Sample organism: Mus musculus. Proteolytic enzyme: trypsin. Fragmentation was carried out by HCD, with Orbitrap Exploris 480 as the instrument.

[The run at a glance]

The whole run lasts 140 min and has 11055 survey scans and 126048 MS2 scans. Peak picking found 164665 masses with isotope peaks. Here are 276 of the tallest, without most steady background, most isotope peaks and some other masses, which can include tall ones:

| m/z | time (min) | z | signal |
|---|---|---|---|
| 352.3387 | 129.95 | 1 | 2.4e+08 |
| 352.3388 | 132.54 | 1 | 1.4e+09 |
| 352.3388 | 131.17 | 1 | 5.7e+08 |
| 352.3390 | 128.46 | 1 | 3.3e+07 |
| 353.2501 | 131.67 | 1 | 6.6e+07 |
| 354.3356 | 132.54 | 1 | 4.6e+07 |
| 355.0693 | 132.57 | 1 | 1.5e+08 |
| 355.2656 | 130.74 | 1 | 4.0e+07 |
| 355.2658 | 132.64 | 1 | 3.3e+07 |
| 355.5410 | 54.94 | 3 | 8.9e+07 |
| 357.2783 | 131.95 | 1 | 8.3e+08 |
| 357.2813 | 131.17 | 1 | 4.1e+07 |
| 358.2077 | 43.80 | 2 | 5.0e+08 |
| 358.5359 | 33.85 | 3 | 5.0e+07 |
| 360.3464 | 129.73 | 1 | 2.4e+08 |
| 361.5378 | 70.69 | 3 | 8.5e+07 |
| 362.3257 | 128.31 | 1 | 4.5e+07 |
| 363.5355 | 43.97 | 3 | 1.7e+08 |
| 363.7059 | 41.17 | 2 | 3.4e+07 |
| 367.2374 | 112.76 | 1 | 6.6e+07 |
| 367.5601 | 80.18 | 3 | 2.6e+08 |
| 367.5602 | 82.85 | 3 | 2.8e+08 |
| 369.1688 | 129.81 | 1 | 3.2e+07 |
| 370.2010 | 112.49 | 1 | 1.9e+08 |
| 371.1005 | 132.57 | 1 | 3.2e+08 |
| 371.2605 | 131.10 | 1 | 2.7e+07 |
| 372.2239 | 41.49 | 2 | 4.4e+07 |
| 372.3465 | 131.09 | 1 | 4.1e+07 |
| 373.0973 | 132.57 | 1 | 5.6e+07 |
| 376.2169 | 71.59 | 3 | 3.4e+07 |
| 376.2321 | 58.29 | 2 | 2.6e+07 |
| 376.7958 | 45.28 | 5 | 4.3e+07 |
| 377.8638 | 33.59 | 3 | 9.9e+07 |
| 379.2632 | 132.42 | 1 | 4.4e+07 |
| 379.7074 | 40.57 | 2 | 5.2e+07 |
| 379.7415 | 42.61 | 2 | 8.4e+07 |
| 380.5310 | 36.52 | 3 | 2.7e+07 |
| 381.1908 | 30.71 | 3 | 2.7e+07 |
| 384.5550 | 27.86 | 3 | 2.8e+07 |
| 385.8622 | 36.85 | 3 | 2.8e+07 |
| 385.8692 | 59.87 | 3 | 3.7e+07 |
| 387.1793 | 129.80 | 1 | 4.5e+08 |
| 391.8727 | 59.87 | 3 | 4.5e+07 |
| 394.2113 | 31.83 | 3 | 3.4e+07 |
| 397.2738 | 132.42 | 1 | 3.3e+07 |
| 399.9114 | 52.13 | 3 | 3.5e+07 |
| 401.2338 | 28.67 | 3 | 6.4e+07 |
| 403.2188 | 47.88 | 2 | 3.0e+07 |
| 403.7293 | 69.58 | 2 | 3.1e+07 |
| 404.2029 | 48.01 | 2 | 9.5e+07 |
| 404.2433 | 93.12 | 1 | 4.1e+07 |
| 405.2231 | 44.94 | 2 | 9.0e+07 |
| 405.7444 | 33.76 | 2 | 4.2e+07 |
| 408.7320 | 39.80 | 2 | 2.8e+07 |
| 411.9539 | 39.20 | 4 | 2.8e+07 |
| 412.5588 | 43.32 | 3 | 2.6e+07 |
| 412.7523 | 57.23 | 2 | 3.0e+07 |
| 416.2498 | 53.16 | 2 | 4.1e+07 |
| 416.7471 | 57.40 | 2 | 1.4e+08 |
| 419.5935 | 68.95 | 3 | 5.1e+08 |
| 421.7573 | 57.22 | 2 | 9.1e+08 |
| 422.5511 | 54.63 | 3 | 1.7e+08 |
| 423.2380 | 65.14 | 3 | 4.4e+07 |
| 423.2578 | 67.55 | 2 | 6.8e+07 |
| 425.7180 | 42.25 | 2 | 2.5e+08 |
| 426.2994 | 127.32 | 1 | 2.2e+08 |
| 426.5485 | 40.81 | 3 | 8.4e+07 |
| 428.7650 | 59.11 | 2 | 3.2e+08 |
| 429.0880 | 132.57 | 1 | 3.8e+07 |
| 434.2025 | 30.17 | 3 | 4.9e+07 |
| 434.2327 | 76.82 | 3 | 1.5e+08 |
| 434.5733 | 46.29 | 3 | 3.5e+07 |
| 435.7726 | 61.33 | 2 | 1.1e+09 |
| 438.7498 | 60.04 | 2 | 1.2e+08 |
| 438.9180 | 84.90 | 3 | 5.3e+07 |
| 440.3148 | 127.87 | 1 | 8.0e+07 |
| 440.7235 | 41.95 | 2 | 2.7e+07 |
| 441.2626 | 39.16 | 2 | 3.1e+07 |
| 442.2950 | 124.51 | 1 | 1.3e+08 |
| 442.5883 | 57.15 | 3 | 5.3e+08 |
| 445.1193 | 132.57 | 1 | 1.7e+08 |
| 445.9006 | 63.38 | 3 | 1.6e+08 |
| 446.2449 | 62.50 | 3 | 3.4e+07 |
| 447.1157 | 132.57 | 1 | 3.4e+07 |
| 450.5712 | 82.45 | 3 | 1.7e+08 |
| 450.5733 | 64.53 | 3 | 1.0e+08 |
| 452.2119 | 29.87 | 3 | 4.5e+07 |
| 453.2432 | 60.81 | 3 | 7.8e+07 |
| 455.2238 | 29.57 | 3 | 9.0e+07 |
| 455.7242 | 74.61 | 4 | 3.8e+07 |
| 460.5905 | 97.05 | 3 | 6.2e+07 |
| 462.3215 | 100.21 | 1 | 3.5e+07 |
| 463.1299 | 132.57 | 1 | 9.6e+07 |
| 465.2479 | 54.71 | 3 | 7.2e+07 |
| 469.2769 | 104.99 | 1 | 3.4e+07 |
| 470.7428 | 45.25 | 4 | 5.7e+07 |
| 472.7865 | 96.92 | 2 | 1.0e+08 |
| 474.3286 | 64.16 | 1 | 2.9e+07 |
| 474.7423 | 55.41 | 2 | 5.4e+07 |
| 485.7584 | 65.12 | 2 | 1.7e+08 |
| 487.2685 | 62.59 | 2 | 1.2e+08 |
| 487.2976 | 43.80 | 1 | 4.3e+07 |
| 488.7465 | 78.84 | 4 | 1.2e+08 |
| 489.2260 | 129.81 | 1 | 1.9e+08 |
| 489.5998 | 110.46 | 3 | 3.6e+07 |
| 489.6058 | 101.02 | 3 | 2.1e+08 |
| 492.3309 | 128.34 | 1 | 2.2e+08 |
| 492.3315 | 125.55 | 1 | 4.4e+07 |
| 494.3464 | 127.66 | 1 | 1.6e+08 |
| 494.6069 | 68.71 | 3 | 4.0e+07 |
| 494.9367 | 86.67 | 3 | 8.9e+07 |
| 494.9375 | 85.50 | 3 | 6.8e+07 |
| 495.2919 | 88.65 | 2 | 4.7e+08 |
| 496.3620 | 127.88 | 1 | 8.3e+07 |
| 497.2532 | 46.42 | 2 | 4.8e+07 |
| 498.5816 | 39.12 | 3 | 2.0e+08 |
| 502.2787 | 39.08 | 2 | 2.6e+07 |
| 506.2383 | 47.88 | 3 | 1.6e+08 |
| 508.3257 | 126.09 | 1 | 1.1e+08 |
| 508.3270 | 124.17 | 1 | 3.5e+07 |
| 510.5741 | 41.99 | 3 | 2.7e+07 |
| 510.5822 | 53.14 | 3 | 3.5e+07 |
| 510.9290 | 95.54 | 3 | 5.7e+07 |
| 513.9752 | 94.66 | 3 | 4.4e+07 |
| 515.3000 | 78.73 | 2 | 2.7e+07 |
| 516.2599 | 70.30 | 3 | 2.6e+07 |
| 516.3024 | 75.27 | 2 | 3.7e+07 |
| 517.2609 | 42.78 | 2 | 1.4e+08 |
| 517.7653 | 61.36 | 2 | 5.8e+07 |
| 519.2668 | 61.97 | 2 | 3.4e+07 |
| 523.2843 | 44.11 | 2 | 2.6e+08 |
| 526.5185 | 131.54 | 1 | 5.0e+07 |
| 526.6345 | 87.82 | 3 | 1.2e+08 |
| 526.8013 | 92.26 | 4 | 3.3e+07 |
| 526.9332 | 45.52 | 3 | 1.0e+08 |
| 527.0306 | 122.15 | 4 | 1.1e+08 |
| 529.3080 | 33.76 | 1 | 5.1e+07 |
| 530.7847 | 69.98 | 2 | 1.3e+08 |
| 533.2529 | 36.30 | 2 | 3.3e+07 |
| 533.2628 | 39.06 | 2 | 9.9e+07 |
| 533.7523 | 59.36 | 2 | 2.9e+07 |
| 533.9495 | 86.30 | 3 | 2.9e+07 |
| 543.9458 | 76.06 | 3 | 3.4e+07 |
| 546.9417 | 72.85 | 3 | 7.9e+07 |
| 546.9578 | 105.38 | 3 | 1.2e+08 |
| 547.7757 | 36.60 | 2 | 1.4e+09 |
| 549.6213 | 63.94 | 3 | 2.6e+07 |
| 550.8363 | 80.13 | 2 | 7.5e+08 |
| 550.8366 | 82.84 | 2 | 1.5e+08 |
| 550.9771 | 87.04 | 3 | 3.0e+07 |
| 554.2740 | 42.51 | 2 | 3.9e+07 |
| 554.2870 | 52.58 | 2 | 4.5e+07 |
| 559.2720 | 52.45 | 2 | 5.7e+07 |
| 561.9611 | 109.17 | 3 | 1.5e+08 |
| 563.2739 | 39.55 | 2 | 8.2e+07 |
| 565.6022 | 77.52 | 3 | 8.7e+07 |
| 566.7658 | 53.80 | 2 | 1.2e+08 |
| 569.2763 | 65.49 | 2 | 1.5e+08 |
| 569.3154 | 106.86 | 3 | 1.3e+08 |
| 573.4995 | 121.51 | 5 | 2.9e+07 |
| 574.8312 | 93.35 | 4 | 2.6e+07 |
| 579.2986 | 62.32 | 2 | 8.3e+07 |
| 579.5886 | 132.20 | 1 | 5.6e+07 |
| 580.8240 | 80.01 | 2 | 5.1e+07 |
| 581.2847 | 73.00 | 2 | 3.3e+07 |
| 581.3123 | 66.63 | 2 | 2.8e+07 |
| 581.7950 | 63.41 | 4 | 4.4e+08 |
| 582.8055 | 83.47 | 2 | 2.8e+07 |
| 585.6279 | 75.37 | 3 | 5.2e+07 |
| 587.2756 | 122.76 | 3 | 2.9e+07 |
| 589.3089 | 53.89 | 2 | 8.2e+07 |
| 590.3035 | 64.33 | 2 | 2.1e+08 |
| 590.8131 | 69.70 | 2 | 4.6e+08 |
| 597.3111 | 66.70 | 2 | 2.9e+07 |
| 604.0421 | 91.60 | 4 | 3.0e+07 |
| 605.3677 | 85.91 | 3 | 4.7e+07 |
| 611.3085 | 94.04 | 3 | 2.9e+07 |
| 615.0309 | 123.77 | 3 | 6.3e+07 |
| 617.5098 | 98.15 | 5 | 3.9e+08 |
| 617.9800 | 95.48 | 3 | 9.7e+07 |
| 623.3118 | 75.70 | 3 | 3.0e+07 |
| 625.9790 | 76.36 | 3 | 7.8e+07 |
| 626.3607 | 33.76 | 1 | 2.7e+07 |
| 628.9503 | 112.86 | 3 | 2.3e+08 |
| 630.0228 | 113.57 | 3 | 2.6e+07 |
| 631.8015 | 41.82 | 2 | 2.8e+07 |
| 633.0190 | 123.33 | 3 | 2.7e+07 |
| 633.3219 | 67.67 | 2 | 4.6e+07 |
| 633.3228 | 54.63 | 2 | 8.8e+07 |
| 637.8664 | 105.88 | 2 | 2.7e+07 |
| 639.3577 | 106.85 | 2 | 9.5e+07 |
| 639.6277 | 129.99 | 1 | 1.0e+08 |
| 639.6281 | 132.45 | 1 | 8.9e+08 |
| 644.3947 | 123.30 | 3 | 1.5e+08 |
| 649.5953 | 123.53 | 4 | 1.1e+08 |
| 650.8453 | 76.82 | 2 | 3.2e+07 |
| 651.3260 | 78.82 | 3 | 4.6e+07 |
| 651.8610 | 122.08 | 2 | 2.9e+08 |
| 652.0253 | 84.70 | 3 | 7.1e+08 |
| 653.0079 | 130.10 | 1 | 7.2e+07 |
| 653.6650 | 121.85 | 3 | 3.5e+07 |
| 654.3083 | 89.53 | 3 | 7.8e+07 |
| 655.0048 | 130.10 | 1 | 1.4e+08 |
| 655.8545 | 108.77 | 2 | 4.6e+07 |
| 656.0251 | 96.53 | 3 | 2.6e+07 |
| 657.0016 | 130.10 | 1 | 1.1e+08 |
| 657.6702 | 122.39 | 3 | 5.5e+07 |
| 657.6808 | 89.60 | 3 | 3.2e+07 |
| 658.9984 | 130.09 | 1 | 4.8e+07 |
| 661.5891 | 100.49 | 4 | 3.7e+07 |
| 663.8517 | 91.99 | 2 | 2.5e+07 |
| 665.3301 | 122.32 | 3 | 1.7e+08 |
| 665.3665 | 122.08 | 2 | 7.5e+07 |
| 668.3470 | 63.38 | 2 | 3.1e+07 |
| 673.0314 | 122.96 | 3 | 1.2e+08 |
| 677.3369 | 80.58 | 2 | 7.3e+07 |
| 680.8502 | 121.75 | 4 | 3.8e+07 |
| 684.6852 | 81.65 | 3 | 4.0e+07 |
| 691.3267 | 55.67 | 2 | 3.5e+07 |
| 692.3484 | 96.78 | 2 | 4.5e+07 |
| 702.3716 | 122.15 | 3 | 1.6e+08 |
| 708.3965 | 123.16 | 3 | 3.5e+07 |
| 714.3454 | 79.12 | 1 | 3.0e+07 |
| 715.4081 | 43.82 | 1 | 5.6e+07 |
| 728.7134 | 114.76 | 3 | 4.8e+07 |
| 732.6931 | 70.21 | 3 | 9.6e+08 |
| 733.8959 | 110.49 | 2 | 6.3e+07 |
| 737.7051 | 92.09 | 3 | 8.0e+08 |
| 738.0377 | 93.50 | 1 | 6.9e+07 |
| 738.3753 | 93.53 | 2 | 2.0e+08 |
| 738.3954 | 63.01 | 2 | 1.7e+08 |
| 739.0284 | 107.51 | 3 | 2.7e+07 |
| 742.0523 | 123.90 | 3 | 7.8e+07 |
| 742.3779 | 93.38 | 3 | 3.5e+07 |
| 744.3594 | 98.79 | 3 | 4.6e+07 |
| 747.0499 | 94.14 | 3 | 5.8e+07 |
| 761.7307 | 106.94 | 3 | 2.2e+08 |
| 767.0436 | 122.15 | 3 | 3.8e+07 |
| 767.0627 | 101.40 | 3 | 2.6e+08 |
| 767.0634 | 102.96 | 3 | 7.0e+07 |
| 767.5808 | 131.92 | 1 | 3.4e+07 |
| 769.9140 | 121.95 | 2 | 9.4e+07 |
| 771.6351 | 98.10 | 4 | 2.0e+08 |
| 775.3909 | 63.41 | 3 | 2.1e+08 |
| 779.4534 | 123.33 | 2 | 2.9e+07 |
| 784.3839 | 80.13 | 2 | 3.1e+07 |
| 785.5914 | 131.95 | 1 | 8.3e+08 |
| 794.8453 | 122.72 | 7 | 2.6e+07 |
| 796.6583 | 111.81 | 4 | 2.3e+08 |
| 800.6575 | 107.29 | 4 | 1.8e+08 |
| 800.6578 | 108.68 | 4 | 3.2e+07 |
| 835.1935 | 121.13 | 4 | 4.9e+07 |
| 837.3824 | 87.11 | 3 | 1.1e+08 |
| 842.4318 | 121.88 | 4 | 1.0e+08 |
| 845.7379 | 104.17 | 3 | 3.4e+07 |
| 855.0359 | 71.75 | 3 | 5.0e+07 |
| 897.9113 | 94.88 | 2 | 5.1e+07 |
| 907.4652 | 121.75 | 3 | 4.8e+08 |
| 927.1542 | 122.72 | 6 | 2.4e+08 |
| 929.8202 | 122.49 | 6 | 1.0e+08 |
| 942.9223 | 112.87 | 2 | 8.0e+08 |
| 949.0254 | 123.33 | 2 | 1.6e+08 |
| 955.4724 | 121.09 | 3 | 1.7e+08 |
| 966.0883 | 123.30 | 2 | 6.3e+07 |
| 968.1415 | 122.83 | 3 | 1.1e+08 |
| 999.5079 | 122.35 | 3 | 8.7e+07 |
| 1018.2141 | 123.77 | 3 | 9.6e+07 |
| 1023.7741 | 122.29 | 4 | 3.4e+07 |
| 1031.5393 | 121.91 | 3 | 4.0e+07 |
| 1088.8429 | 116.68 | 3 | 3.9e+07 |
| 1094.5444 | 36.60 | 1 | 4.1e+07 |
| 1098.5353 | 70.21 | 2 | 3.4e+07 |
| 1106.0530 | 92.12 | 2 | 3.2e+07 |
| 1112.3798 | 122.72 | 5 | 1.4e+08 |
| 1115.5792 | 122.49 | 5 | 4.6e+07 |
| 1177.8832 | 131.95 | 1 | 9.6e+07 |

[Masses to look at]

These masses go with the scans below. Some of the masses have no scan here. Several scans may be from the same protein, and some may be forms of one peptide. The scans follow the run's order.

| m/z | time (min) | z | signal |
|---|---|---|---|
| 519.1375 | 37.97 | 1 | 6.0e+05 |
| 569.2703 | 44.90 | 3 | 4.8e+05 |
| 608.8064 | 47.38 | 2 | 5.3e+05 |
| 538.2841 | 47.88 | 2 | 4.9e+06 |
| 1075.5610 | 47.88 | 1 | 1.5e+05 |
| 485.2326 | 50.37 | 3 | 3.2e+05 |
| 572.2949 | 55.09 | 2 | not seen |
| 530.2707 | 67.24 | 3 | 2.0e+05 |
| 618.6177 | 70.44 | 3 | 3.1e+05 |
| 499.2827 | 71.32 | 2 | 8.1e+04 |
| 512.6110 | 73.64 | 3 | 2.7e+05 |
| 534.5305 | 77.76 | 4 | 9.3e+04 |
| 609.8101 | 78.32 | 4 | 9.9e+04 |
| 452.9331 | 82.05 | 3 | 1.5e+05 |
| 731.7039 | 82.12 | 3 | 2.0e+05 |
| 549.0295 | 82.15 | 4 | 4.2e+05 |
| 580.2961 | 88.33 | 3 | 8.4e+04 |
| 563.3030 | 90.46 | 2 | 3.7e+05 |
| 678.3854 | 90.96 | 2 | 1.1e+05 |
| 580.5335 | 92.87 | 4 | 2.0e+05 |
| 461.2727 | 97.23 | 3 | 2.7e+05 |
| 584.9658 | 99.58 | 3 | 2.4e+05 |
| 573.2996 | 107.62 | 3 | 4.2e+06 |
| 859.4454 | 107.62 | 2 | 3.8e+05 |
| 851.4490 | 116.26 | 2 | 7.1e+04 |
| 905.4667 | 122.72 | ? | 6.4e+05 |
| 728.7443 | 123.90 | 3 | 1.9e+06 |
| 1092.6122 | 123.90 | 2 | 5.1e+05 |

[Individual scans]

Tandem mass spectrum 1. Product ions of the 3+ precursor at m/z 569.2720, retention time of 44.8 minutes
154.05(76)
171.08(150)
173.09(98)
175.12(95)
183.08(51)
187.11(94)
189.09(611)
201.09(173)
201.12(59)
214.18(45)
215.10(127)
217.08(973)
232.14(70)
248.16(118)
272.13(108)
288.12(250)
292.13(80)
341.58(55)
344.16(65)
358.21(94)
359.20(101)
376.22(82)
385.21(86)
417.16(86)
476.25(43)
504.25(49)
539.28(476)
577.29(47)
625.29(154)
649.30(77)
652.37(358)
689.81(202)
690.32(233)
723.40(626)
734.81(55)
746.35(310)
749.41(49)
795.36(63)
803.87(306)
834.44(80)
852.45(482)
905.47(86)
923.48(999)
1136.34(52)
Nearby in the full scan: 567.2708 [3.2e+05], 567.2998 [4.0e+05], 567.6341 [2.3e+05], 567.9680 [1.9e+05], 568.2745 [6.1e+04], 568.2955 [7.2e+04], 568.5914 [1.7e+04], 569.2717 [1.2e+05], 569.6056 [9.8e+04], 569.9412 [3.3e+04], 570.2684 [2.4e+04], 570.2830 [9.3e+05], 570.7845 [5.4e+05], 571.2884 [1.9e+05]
Putative IDs:
#1 VDLESEREVSSNEGR - very strong, 99%
Ions assigned: y13^2+ 746.35; y14^2+ 803.87; y12^2+ 13C 690.32; y12^2+ 689.81; y11^2+ 625.29; b2 215.10; y1 175.12; a2 187.11; y6 649.30; y2 232.14; y3-NH3 344.16; y14-NH3^2+ 795.36

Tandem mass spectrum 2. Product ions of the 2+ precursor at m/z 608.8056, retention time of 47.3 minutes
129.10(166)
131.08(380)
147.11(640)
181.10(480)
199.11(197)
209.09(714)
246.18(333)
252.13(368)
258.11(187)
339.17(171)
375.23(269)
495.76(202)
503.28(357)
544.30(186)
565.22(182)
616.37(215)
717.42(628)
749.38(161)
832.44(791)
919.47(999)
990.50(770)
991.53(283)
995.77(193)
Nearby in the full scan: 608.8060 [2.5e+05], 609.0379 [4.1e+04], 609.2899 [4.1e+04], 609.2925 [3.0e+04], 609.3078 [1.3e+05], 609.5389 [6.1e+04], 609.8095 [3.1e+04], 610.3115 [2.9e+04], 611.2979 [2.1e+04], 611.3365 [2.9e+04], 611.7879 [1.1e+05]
Putative IDs:
#1 EPASDTLQEVK - very strong, 99%
Ions assigned: y8 919.47; y7 832.44; y9 990.50; b2-H2O 209.09; y1 147.11; y6 717.42; y4 503.28; y2 246.18; y3 375.23; y5 616.37; y9^2+ 495.76; a2 199.11; int. QE 258.11; y1-H2O 129.10

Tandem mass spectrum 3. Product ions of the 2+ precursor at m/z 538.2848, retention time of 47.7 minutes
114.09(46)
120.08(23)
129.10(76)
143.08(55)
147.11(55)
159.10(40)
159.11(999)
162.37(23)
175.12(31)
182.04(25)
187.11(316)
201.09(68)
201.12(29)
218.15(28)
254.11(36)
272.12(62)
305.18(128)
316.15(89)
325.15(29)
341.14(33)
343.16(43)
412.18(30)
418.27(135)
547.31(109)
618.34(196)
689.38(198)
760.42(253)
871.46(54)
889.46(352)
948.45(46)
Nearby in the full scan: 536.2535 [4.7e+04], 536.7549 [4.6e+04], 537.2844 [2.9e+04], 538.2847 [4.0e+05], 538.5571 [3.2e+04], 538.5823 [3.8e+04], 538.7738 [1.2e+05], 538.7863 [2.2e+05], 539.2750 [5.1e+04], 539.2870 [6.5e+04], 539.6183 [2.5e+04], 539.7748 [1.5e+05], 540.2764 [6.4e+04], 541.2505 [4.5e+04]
Putative IDs:
#1 SVEAAAELSAK - very strong, 99%
Ions assigned: a2 159.11; y9 889.46; b2 187.11; y8 760.42; y7 689.38; y6 618.34; y4 418.27; y3 305.18; y5 547.31; b3 316.15; y1-H2O 129.10; int. EA 201.09; int. EAA 272.12; y1 147.11; int. AA 143.08; y9-H2O 871.46; int. EAAA 343.16; int. EAA-H2O 254.11; y2-NH3 201.12; y2 218.15

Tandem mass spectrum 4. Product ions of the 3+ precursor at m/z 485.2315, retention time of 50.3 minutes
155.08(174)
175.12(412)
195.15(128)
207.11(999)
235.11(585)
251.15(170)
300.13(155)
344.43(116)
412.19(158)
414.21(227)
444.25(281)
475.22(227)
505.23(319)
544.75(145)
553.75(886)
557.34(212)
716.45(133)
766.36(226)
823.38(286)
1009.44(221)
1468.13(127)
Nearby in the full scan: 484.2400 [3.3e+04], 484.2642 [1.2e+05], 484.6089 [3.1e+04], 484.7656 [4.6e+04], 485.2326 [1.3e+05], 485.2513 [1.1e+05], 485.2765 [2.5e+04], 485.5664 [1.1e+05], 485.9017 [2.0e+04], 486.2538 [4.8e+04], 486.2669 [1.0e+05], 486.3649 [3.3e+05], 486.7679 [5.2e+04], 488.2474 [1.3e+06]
Putative IDs:
#1 SFLPGEGPGHGQDR - very strong, 99%
Ions assigned: a2 207.11; y11^2+ 553.75; b2 235.11; y1 175.12; y10^2+ 505.23; y8 823.38; y4 475.22; y7 766.36; y10 1009.44; int. PG 155.08; y8^2+ 412.19; y11-H2O^2+ 544.75

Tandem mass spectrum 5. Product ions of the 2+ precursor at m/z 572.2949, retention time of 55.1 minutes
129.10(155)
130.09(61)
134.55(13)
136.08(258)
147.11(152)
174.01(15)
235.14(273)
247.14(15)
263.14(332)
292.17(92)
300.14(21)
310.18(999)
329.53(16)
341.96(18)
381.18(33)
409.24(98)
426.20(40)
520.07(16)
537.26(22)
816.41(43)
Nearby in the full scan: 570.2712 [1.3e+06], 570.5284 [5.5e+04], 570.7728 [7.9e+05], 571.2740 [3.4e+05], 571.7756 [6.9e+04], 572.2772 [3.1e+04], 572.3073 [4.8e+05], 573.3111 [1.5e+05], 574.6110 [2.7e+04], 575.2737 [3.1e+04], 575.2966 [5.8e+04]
Putative IDs:
#1 KTSM[Oxidation]RDVYK - strong, 90%
Ions assigned: y2 310.18; int. VY 263.14; int. VY-CO 235.14; immonium Y 136.08; y1-H2O 129.10; y1 147.11; y3 409.24; y2-H2O 292.17; y1-NH3 130.09; b7-H2O 816.41

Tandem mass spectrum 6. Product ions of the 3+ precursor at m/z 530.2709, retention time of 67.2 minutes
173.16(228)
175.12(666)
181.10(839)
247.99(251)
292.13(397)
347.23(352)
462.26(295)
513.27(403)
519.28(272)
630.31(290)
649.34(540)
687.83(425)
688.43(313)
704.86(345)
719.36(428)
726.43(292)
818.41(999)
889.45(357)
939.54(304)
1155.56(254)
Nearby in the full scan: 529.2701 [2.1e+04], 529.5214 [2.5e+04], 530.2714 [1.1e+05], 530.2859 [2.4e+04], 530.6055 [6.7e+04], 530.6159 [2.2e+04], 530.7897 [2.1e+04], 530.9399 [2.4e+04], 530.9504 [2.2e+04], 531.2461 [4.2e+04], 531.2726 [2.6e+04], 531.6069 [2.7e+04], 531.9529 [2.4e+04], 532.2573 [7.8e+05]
Putative IDs:
#1 YQGTAENHLIDSIK - strong, 90%
Ions assigned: y12^2+ 649.34; b2 292.13; y3 347.23; y13-NH3^2+ 704.86; y6 688.43; y8 939.54; y4 462.26

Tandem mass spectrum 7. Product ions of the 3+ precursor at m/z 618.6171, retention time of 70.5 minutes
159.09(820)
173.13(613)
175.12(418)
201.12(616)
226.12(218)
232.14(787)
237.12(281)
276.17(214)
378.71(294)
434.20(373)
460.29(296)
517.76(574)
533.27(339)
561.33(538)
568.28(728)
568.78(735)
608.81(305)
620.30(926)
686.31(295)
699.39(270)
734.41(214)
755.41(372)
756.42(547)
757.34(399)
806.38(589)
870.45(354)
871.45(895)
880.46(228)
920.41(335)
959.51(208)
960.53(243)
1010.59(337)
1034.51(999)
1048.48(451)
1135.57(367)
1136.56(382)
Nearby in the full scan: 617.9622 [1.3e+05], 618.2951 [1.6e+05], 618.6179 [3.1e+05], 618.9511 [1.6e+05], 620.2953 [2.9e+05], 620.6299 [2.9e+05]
Putative IDs:
#1 DGERVEAYQWSVSDGR - very strong, 99%
Ions assigned: y6 620.30; immonium W 159.09; y2 232.14; y7 806.38; b9 1048.48; y1 175.12; b7 757.34; y4 434.20; y5 533.27; b8 920.41; b6 686.31

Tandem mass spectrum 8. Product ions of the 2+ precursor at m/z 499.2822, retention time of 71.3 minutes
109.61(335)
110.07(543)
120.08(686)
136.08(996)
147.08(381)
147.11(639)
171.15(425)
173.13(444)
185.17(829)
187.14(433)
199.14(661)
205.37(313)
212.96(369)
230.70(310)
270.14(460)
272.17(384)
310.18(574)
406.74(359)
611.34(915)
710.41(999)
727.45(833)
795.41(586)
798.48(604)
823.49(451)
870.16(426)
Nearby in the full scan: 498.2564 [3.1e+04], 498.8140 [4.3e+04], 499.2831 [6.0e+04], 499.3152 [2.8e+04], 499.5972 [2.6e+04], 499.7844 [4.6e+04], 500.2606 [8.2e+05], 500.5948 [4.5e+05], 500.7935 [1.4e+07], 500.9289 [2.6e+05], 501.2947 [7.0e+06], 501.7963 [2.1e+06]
Putative IDs:
#1 SSLVTSLYK - very strong, 99%
Ions assigned: y6 710.41; immonium Y 136.08; y5 611.34; y1 147.11; y2 310.18; b3-H2O 270.14; y7 823.49; a2 147.08

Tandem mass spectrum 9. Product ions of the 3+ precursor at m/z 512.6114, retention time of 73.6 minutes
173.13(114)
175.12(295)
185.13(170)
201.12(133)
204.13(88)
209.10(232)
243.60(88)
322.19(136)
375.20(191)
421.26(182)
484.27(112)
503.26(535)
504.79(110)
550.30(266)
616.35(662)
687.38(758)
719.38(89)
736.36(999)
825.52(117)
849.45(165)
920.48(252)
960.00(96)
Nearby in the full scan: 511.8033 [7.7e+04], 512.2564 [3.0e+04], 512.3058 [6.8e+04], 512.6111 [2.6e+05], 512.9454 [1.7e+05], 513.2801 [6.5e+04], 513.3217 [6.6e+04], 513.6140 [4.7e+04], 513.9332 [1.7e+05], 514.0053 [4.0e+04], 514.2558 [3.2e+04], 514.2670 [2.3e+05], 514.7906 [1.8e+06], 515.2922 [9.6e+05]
Putative IDs:
#1 HALVEADIAIQAER - very strong, 99%
Ions assigned: b7 736.36; y6 687.38; y5 616.35; y4 503.26; y1 175.12; b5 550.30; b9 920.48; b2 209.10; y3 375.20; b4 421.26; int. AL 185.13; b8 849.45; b3 322.19

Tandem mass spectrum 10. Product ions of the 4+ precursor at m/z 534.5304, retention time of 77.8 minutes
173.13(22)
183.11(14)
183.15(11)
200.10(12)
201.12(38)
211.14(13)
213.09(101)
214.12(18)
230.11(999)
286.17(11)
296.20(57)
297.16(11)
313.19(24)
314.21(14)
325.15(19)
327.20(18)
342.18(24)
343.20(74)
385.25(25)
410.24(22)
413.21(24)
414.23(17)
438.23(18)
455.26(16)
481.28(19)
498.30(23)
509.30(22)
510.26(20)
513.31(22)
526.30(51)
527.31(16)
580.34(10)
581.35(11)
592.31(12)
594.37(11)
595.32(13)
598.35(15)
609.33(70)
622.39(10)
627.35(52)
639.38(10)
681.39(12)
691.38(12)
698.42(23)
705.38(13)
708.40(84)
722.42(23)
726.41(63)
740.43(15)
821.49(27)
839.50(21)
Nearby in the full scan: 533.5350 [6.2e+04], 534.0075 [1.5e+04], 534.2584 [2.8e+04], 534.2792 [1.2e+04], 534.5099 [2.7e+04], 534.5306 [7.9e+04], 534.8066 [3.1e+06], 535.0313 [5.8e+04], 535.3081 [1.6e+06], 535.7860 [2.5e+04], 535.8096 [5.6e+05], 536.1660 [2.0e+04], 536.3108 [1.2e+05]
Putative IDs:
#1 TQILAASYELHKFYHDAK - weak, 60%
Ions assigned: b2 230.11; b2-NH3 213.09; b3 343.20; y2-NH3 201.12; b5-H2O 509.30; b5 527.31; b6 598.35; b6-H2O 580.34

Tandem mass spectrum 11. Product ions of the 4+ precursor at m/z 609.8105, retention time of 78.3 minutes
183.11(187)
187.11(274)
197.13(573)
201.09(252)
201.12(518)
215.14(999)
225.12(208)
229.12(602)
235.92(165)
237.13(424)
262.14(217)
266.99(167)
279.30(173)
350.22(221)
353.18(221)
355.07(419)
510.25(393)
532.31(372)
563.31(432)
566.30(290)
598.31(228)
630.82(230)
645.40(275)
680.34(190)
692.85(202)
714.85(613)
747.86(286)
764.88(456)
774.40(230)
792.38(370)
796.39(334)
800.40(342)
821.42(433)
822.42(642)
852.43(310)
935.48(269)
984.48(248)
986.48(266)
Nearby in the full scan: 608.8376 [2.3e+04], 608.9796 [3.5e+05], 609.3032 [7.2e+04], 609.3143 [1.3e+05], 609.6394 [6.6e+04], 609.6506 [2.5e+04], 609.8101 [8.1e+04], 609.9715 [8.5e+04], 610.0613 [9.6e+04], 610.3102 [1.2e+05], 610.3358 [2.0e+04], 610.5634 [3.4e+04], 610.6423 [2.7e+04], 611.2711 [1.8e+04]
Putative IDs:
#1 VHLDIQVGEHANDYAEIAAKDK - strong, 90%
Ions assigned: b13^2+ 714.85; b2 237.13; y5 532.31; b14^2+ 796.39; y6 645.40; y3-NH3^2+ 187.11; y18^2+ 986.48; b3 350.22; y2 262.14

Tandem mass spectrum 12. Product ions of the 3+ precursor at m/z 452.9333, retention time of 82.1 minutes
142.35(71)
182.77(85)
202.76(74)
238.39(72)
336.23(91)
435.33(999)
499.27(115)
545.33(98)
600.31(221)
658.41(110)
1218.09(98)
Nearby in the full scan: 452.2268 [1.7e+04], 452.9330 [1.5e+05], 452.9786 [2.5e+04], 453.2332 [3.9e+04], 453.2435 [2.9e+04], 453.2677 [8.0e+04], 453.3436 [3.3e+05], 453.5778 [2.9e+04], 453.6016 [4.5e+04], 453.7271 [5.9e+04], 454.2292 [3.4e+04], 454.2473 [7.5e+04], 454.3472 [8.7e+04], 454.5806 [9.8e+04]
Putative IDs:
#1 REVNTVLADVIK - strong, 90%
Ions assigned: b5 600.31; b4 499.27; y6 658.41; y5 545.33

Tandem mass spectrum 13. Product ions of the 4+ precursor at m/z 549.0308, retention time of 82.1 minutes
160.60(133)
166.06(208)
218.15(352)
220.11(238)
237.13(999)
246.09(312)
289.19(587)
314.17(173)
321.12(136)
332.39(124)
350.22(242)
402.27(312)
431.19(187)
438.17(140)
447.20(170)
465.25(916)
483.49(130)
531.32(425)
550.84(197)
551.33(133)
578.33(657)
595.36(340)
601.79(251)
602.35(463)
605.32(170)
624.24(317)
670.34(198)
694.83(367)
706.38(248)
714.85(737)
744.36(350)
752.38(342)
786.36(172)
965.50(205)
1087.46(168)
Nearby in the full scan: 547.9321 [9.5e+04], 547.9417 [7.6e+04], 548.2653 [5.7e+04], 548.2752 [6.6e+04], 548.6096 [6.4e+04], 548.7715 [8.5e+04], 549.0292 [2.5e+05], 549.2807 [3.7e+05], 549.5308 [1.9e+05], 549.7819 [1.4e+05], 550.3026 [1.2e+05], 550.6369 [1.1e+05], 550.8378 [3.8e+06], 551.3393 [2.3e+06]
Compared with scan 11, this peptide measures about 243.12 Da lighter. The peaks in common include scan 11's b2, b3 and b13^2+. Shifted by that mass: that scan's y5 to 289.19 (y3 here), y6 to 402.27 (y4 here).
Putative IDs:
#1 VHLDIQVGEHANDYAEIAAK - very strong, 99%
Ions assigned: b2 237.13; b4 465.25; b13^2+ 714.85; b5 578.33; y3 289.19; y6 602.35; y5 531.32; y13^2+ 694.83; y2 218.15; y14^2+ 744.36; y4 402.27; y11^2+ 601.79; b3 350.22; int. AEI 314.17

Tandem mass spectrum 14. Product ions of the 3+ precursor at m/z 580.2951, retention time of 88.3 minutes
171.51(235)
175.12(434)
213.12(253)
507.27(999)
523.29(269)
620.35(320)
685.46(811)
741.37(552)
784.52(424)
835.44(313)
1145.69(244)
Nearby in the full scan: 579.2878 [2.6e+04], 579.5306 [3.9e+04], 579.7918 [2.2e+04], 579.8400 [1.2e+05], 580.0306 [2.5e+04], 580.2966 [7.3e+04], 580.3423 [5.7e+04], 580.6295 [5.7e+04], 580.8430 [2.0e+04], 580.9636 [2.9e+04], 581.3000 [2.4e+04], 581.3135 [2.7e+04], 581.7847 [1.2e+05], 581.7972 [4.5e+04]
Putative IDs:
#1 ALRPDMGYNTLANFR - strong, 90%
Ions assigned: y4 507.27; b7 741.37; y1 175.12; y5 620.35; y7 835.44

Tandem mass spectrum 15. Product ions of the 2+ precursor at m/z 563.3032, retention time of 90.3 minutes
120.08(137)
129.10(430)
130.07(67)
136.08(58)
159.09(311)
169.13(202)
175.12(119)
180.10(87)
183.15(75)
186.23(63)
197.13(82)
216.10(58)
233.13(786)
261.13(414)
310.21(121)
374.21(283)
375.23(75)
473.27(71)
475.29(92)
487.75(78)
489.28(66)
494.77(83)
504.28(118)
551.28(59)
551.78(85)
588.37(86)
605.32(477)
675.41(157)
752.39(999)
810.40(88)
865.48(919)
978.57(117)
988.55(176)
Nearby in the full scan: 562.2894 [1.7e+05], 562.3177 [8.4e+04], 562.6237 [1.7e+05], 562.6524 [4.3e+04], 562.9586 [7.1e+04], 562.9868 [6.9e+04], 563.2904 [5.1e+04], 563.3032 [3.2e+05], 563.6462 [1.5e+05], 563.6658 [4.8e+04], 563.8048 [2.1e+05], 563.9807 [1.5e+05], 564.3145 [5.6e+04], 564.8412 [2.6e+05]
Putative IDs:
#1 M[Oxidation]LLFTEVTR - very strong, 99%
Ions assigned: y6 752.39; y7 865.48; a2 233.13; y5 605.32; b2 261.13; b3 374.21; immonium F 120.08; b3-CH4SO 310.21; y1 175.12; y4 504.28; y8 978.57; int. LLFT 475.29; b2-CH4SO 197.13; y3 375.23

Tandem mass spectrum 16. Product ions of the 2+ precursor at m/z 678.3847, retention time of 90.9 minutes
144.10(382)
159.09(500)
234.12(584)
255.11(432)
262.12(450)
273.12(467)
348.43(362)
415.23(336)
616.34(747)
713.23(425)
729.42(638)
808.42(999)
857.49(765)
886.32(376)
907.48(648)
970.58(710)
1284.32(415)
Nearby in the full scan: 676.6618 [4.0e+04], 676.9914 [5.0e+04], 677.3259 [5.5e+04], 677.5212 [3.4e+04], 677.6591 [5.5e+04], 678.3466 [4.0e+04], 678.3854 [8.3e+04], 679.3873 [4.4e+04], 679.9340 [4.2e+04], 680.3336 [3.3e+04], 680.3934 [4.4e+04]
Putative IDs:
#1 NGTILQLAVSPSR - strong, 90%
Ions assigned: y8 857.49; y6 616.34; y9 970.58; y7 729.42; b3 273.12; b3-H2O 255.11

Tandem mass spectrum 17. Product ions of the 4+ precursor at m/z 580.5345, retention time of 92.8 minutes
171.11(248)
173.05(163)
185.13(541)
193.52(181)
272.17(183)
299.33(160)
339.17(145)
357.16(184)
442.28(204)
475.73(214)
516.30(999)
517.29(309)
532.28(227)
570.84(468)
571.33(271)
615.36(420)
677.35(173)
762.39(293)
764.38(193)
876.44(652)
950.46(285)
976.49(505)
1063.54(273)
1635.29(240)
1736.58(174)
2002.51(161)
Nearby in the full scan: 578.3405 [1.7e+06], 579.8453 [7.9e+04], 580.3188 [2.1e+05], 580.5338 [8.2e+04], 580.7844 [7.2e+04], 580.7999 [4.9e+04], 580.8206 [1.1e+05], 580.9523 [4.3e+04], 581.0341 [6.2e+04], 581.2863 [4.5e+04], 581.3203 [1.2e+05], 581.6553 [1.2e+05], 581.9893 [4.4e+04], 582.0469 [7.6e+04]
Putative IDs:
#1 NNQITAEDGAEILWSHAANHK - strong, 90%
Ions assigned: y8 950.46; y9 1063.54; y9^2+ 532.28; y8^2+ 475.73; y7 764.38; b3 357.16; y6 677.35

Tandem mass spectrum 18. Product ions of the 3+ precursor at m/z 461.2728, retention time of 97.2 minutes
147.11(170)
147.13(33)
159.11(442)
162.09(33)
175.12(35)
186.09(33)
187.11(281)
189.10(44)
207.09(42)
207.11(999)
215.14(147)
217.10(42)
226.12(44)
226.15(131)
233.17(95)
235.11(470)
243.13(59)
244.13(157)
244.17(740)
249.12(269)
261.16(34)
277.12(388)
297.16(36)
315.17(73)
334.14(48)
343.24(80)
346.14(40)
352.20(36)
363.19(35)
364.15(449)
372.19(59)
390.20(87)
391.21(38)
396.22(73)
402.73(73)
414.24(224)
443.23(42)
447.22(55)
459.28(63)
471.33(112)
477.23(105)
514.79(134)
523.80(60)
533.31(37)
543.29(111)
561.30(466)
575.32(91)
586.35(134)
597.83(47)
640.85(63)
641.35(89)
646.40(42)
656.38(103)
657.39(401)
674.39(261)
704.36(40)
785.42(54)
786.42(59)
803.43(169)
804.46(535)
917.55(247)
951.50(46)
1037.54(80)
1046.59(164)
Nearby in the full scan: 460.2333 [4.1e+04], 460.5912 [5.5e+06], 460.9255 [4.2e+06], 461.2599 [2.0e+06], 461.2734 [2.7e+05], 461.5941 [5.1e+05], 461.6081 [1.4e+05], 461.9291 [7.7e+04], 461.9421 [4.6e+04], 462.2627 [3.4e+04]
Putative IDs:
#1 TLHLLTLNLSEK - strong, 90%
Ions assigned: y7 804.46; y8 917.55; y1 147.11; b2 215.14; y7^2+ 402.73; y7-H2O 786.42; b3 352.20; y3 363.19

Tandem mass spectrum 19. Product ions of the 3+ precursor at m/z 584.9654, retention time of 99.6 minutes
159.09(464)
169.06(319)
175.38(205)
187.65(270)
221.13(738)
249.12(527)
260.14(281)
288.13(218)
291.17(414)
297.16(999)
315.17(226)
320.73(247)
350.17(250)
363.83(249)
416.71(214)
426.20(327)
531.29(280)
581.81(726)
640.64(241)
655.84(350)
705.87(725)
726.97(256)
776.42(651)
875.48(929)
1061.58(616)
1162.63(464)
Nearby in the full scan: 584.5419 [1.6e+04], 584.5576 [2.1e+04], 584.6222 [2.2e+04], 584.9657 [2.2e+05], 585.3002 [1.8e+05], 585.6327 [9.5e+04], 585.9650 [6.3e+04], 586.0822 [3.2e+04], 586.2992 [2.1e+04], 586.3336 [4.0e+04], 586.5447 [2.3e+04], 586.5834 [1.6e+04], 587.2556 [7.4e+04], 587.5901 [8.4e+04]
Putative IDs:
#1 EGGVTFTWVEKDISGK - strong, 90%
Ions assigned: y8 875.48; int. TF-CO 221.13; y10^2+ 581.81; y12^2+ 705.87; y7 776.42; y9 1061.58; int. TF 249.12; immonium W 159.09; y10 1162.63; y3 291.17; b5-H2O 426.20; b2-H2O 169.06; y5^2+ 260.14; y9^2+ 531.29; int. TFT 350.17; int. TW 288.13

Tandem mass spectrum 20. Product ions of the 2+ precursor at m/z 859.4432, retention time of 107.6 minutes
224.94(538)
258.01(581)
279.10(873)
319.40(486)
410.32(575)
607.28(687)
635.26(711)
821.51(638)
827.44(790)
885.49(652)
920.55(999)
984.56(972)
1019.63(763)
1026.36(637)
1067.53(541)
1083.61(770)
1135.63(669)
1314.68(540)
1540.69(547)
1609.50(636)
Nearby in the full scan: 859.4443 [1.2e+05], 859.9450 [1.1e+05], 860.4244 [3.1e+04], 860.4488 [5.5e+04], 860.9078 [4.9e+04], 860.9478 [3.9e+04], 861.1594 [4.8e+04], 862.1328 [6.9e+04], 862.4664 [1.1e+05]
Putative IDs:
#1 YDENLVVHDIM[Oxidation]LLK - strong, 90%
Ions assigned: y8-CH4SO 920.55; y8 984.56; b2 279.10; prec-CH4SO^2+ 827.44; y9 1083.61; y9-CH4SO 1019.63; b5 635.26; a5 607.28; y7 885.49

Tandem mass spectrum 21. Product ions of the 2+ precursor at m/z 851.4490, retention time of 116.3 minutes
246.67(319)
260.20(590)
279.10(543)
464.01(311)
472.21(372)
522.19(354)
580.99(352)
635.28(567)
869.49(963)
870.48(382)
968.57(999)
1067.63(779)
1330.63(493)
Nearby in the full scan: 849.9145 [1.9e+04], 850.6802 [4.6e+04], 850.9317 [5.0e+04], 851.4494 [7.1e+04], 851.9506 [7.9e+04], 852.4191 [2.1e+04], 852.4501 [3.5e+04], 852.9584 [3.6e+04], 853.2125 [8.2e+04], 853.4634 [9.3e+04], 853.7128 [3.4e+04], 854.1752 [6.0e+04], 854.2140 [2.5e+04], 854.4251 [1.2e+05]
Against scan 20, the neutral mass is about 15.99 Da lighter. Shared peaks include scan 20's b2. Moved by the same mass: that scan's y7 to 869.49, y8 to 968.57, y9 to 1067.63.
Putative IDs:
#1 YDENLVVHDIMLLK - strong, 90%
Ions assigned: y8 968.57; y7 869.49; y9 1067.63; y2 260.20; b5 635.28; b2 279.10; b4 522.19

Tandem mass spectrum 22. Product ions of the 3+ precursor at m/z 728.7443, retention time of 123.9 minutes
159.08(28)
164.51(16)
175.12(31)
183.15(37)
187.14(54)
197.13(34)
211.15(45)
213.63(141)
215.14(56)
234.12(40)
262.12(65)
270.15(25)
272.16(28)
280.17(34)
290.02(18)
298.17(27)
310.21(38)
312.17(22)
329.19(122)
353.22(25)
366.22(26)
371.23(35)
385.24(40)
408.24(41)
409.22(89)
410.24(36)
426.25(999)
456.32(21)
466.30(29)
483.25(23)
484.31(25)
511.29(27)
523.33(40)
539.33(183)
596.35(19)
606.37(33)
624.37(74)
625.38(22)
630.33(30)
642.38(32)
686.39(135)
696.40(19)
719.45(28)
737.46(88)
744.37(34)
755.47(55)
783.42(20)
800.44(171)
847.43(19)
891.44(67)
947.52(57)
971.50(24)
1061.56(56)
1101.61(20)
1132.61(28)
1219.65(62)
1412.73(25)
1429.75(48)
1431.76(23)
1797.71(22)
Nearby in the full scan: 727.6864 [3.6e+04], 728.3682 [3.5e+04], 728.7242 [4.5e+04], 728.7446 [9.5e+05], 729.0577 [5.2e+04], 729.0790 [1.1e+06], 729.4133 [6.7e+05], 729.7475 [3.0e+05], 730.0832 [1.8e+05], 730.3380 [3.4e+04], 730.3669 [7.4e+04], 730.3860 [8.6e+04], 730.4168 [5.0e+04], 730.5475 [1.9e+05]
Putative IDs:
#1 LTLGVGTLPLSANFNFIPPGR - very strong, 99%
Ions assigned: y4 426.25; y5 539.33; y7 800.44; y4^2+ 213.63; y6 686.39; y3 329.19; y4-NH3 409.22; b8-H2O 737.46; b7-H2O 624.37; int. NF 262.12; y8 947.52; b2 215.14; y9 1061.56; b8 755.47; a2 187.14; y13 1429.75; int. LP 211.15; y4-H2O 408.24; b6-H2O 523.33; int. NF-CO 234.12; b4 385.24; b3-H2O 310.21; int. LP-CO 183.15; int. TLGV 371.23; b2-H2O 197.13; b7 642.38; y1 175.12; int. PLSANF 630.33; b5-H2O 466.30; int. TLG 272.16; y10 1132.61; int. GT 159.08; b5 484.31; y13-NH3 1412.73; int. PLSAN 483.25; y3-NH3 312.17; a5 456.32; y7-NH3 783.42

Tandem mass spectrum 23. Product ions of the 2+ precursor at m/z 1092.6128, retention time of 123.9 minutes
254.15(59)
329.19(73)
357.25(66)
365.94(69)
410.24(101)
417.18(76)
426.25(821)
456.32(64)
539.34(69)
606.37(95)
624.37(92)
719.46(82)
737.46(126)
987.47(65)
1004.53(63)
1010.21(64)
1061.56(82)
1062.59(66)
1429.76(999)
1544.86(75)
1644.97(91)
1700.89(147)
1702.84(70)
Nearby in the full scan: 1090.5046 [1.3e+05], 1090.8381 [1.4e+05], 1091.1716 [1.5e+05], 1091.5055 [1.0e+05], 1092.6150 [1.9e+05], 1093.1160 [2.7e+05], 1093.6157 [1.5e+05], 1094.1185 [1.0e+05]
The same neutral mass as scan 22, at another charge and at about the same time. Shared peaks include that scan's y3, y4, y5, y9 and y13.
Putative IDs:
#1 LTLGVGTLPLSANFNFIPPGR - strong, 90%
Ions assigned: y13 1429.76; y4 426.25; y16 1700.89; b8-H2O 737.46; b7-H2O 624.37; y9 1061.56; y3 329.19; y5 539.34

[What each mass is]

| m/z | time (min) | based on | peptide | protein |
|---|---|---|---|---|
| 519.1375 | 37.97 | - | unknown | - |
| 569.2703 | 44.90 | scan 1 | VDLESEREVSSNEGR | Rap2a |
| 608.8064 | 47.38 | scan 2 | EPASDTLQEVK | Cma1 |
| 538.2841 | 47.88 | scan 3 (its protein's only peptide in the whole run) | SVEAAAELSAK | Ptms (rests on one peptide) |
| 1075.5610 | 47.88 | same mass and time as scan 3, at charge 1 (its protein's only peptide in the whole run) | SVEAAAELSAK | Ptms (rests on one peptide) |
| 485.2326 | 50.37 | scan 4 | SFLPGEGPGHGQDR | Sh3pxd2b |
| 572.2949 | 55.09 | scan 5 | KTSM[Oxidation]RDVYK | Gdi2 |
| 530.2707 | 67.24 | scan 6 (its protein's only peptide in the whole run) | YQGTAENHLIDSIK | Rab7b (rests on one peptide) |
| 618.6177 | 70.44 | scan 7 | DGERVEAYQWSVSDGR | Plaa |
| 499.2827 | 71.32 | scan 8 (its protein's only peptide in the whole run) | SSLVTSLYK | Hycc1 (rests on one peptide) |
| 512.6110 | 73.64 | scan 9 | HALVEADIAIQAER | Sptbn1 |
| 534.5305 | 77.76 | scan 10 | TQILAASYELHKFYHDAK (uncertain) | Sptbn1, if the peptide is right |
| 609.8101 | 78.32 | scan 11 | VHLDIQVGEHANDYAEIAAKDK | Tmed9 |
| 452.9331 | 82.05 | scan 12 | REVNTVLADVIK | Vps35l |
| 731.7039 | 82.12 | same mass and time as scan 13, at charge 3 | VHLDIQVGEHANDYAEIAAK | Tmed9 |
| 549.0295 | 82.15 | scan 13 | VHLDIQVGEHANDYAEIAAK | Tmed9 |
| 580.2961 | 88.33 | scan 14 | ALRPDMGYNTLANFR | Nek7 |
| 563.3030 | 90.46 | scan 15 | M[Oxidation]LLFTEVTR | Gdi2 |
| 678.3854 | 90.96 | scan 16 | NGTILQLAVSPSR | Elmo2 |
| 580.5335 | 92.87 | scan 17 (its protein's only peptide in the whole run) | NNQITAEDGAEILWSHAANHK | Fam151b (rests on one peptide) |
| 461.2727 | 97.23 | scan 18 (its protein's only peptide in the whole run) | TLHLLTLNLSEK | Fez2 (rests on one peptide) |
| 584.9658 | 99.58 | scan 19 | EGGVTFTWVEKDISGK | Stat3 |
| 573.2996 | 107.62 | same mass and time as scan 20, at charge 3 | YDENLVVHDIM[Oxidation]LLK | Cma1 |
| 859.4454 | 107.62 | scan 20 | YDENLVVHDIM[Oxidation]LLK | Cma1 |
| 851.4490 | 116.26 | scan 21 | YDENLVVHDIMLLK | Cma1 |
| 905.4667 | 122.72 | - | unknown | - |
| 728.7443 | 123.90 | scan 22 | LTLGVGTLPLSANFNFIPPGR | Cma1 |
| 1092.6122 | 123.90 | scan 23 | LTLGVGTLPLSANFNFIPPGR | Cma1 |

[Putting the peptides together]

- Scans 2, 20, 21, 22 and 23: 3 peptides of Chymase (Cma1, P21844). These scans cover residues 102-115, 122-142 and 156-166 of its 247 residues.
- Scans 5 and 15: 2 peptides of Rab GDP dissociation inhibitor beta (Gdi2, Q61598). These scans cover residues 90-98 and 165-173 of its 445 residues.
- Scans 11 and 13: 2 peptides of Transmembrane emp24 domain-containing protein 9 (Tmed9, Q99KF1). These scans cover residues 139-160 of its 235 residues.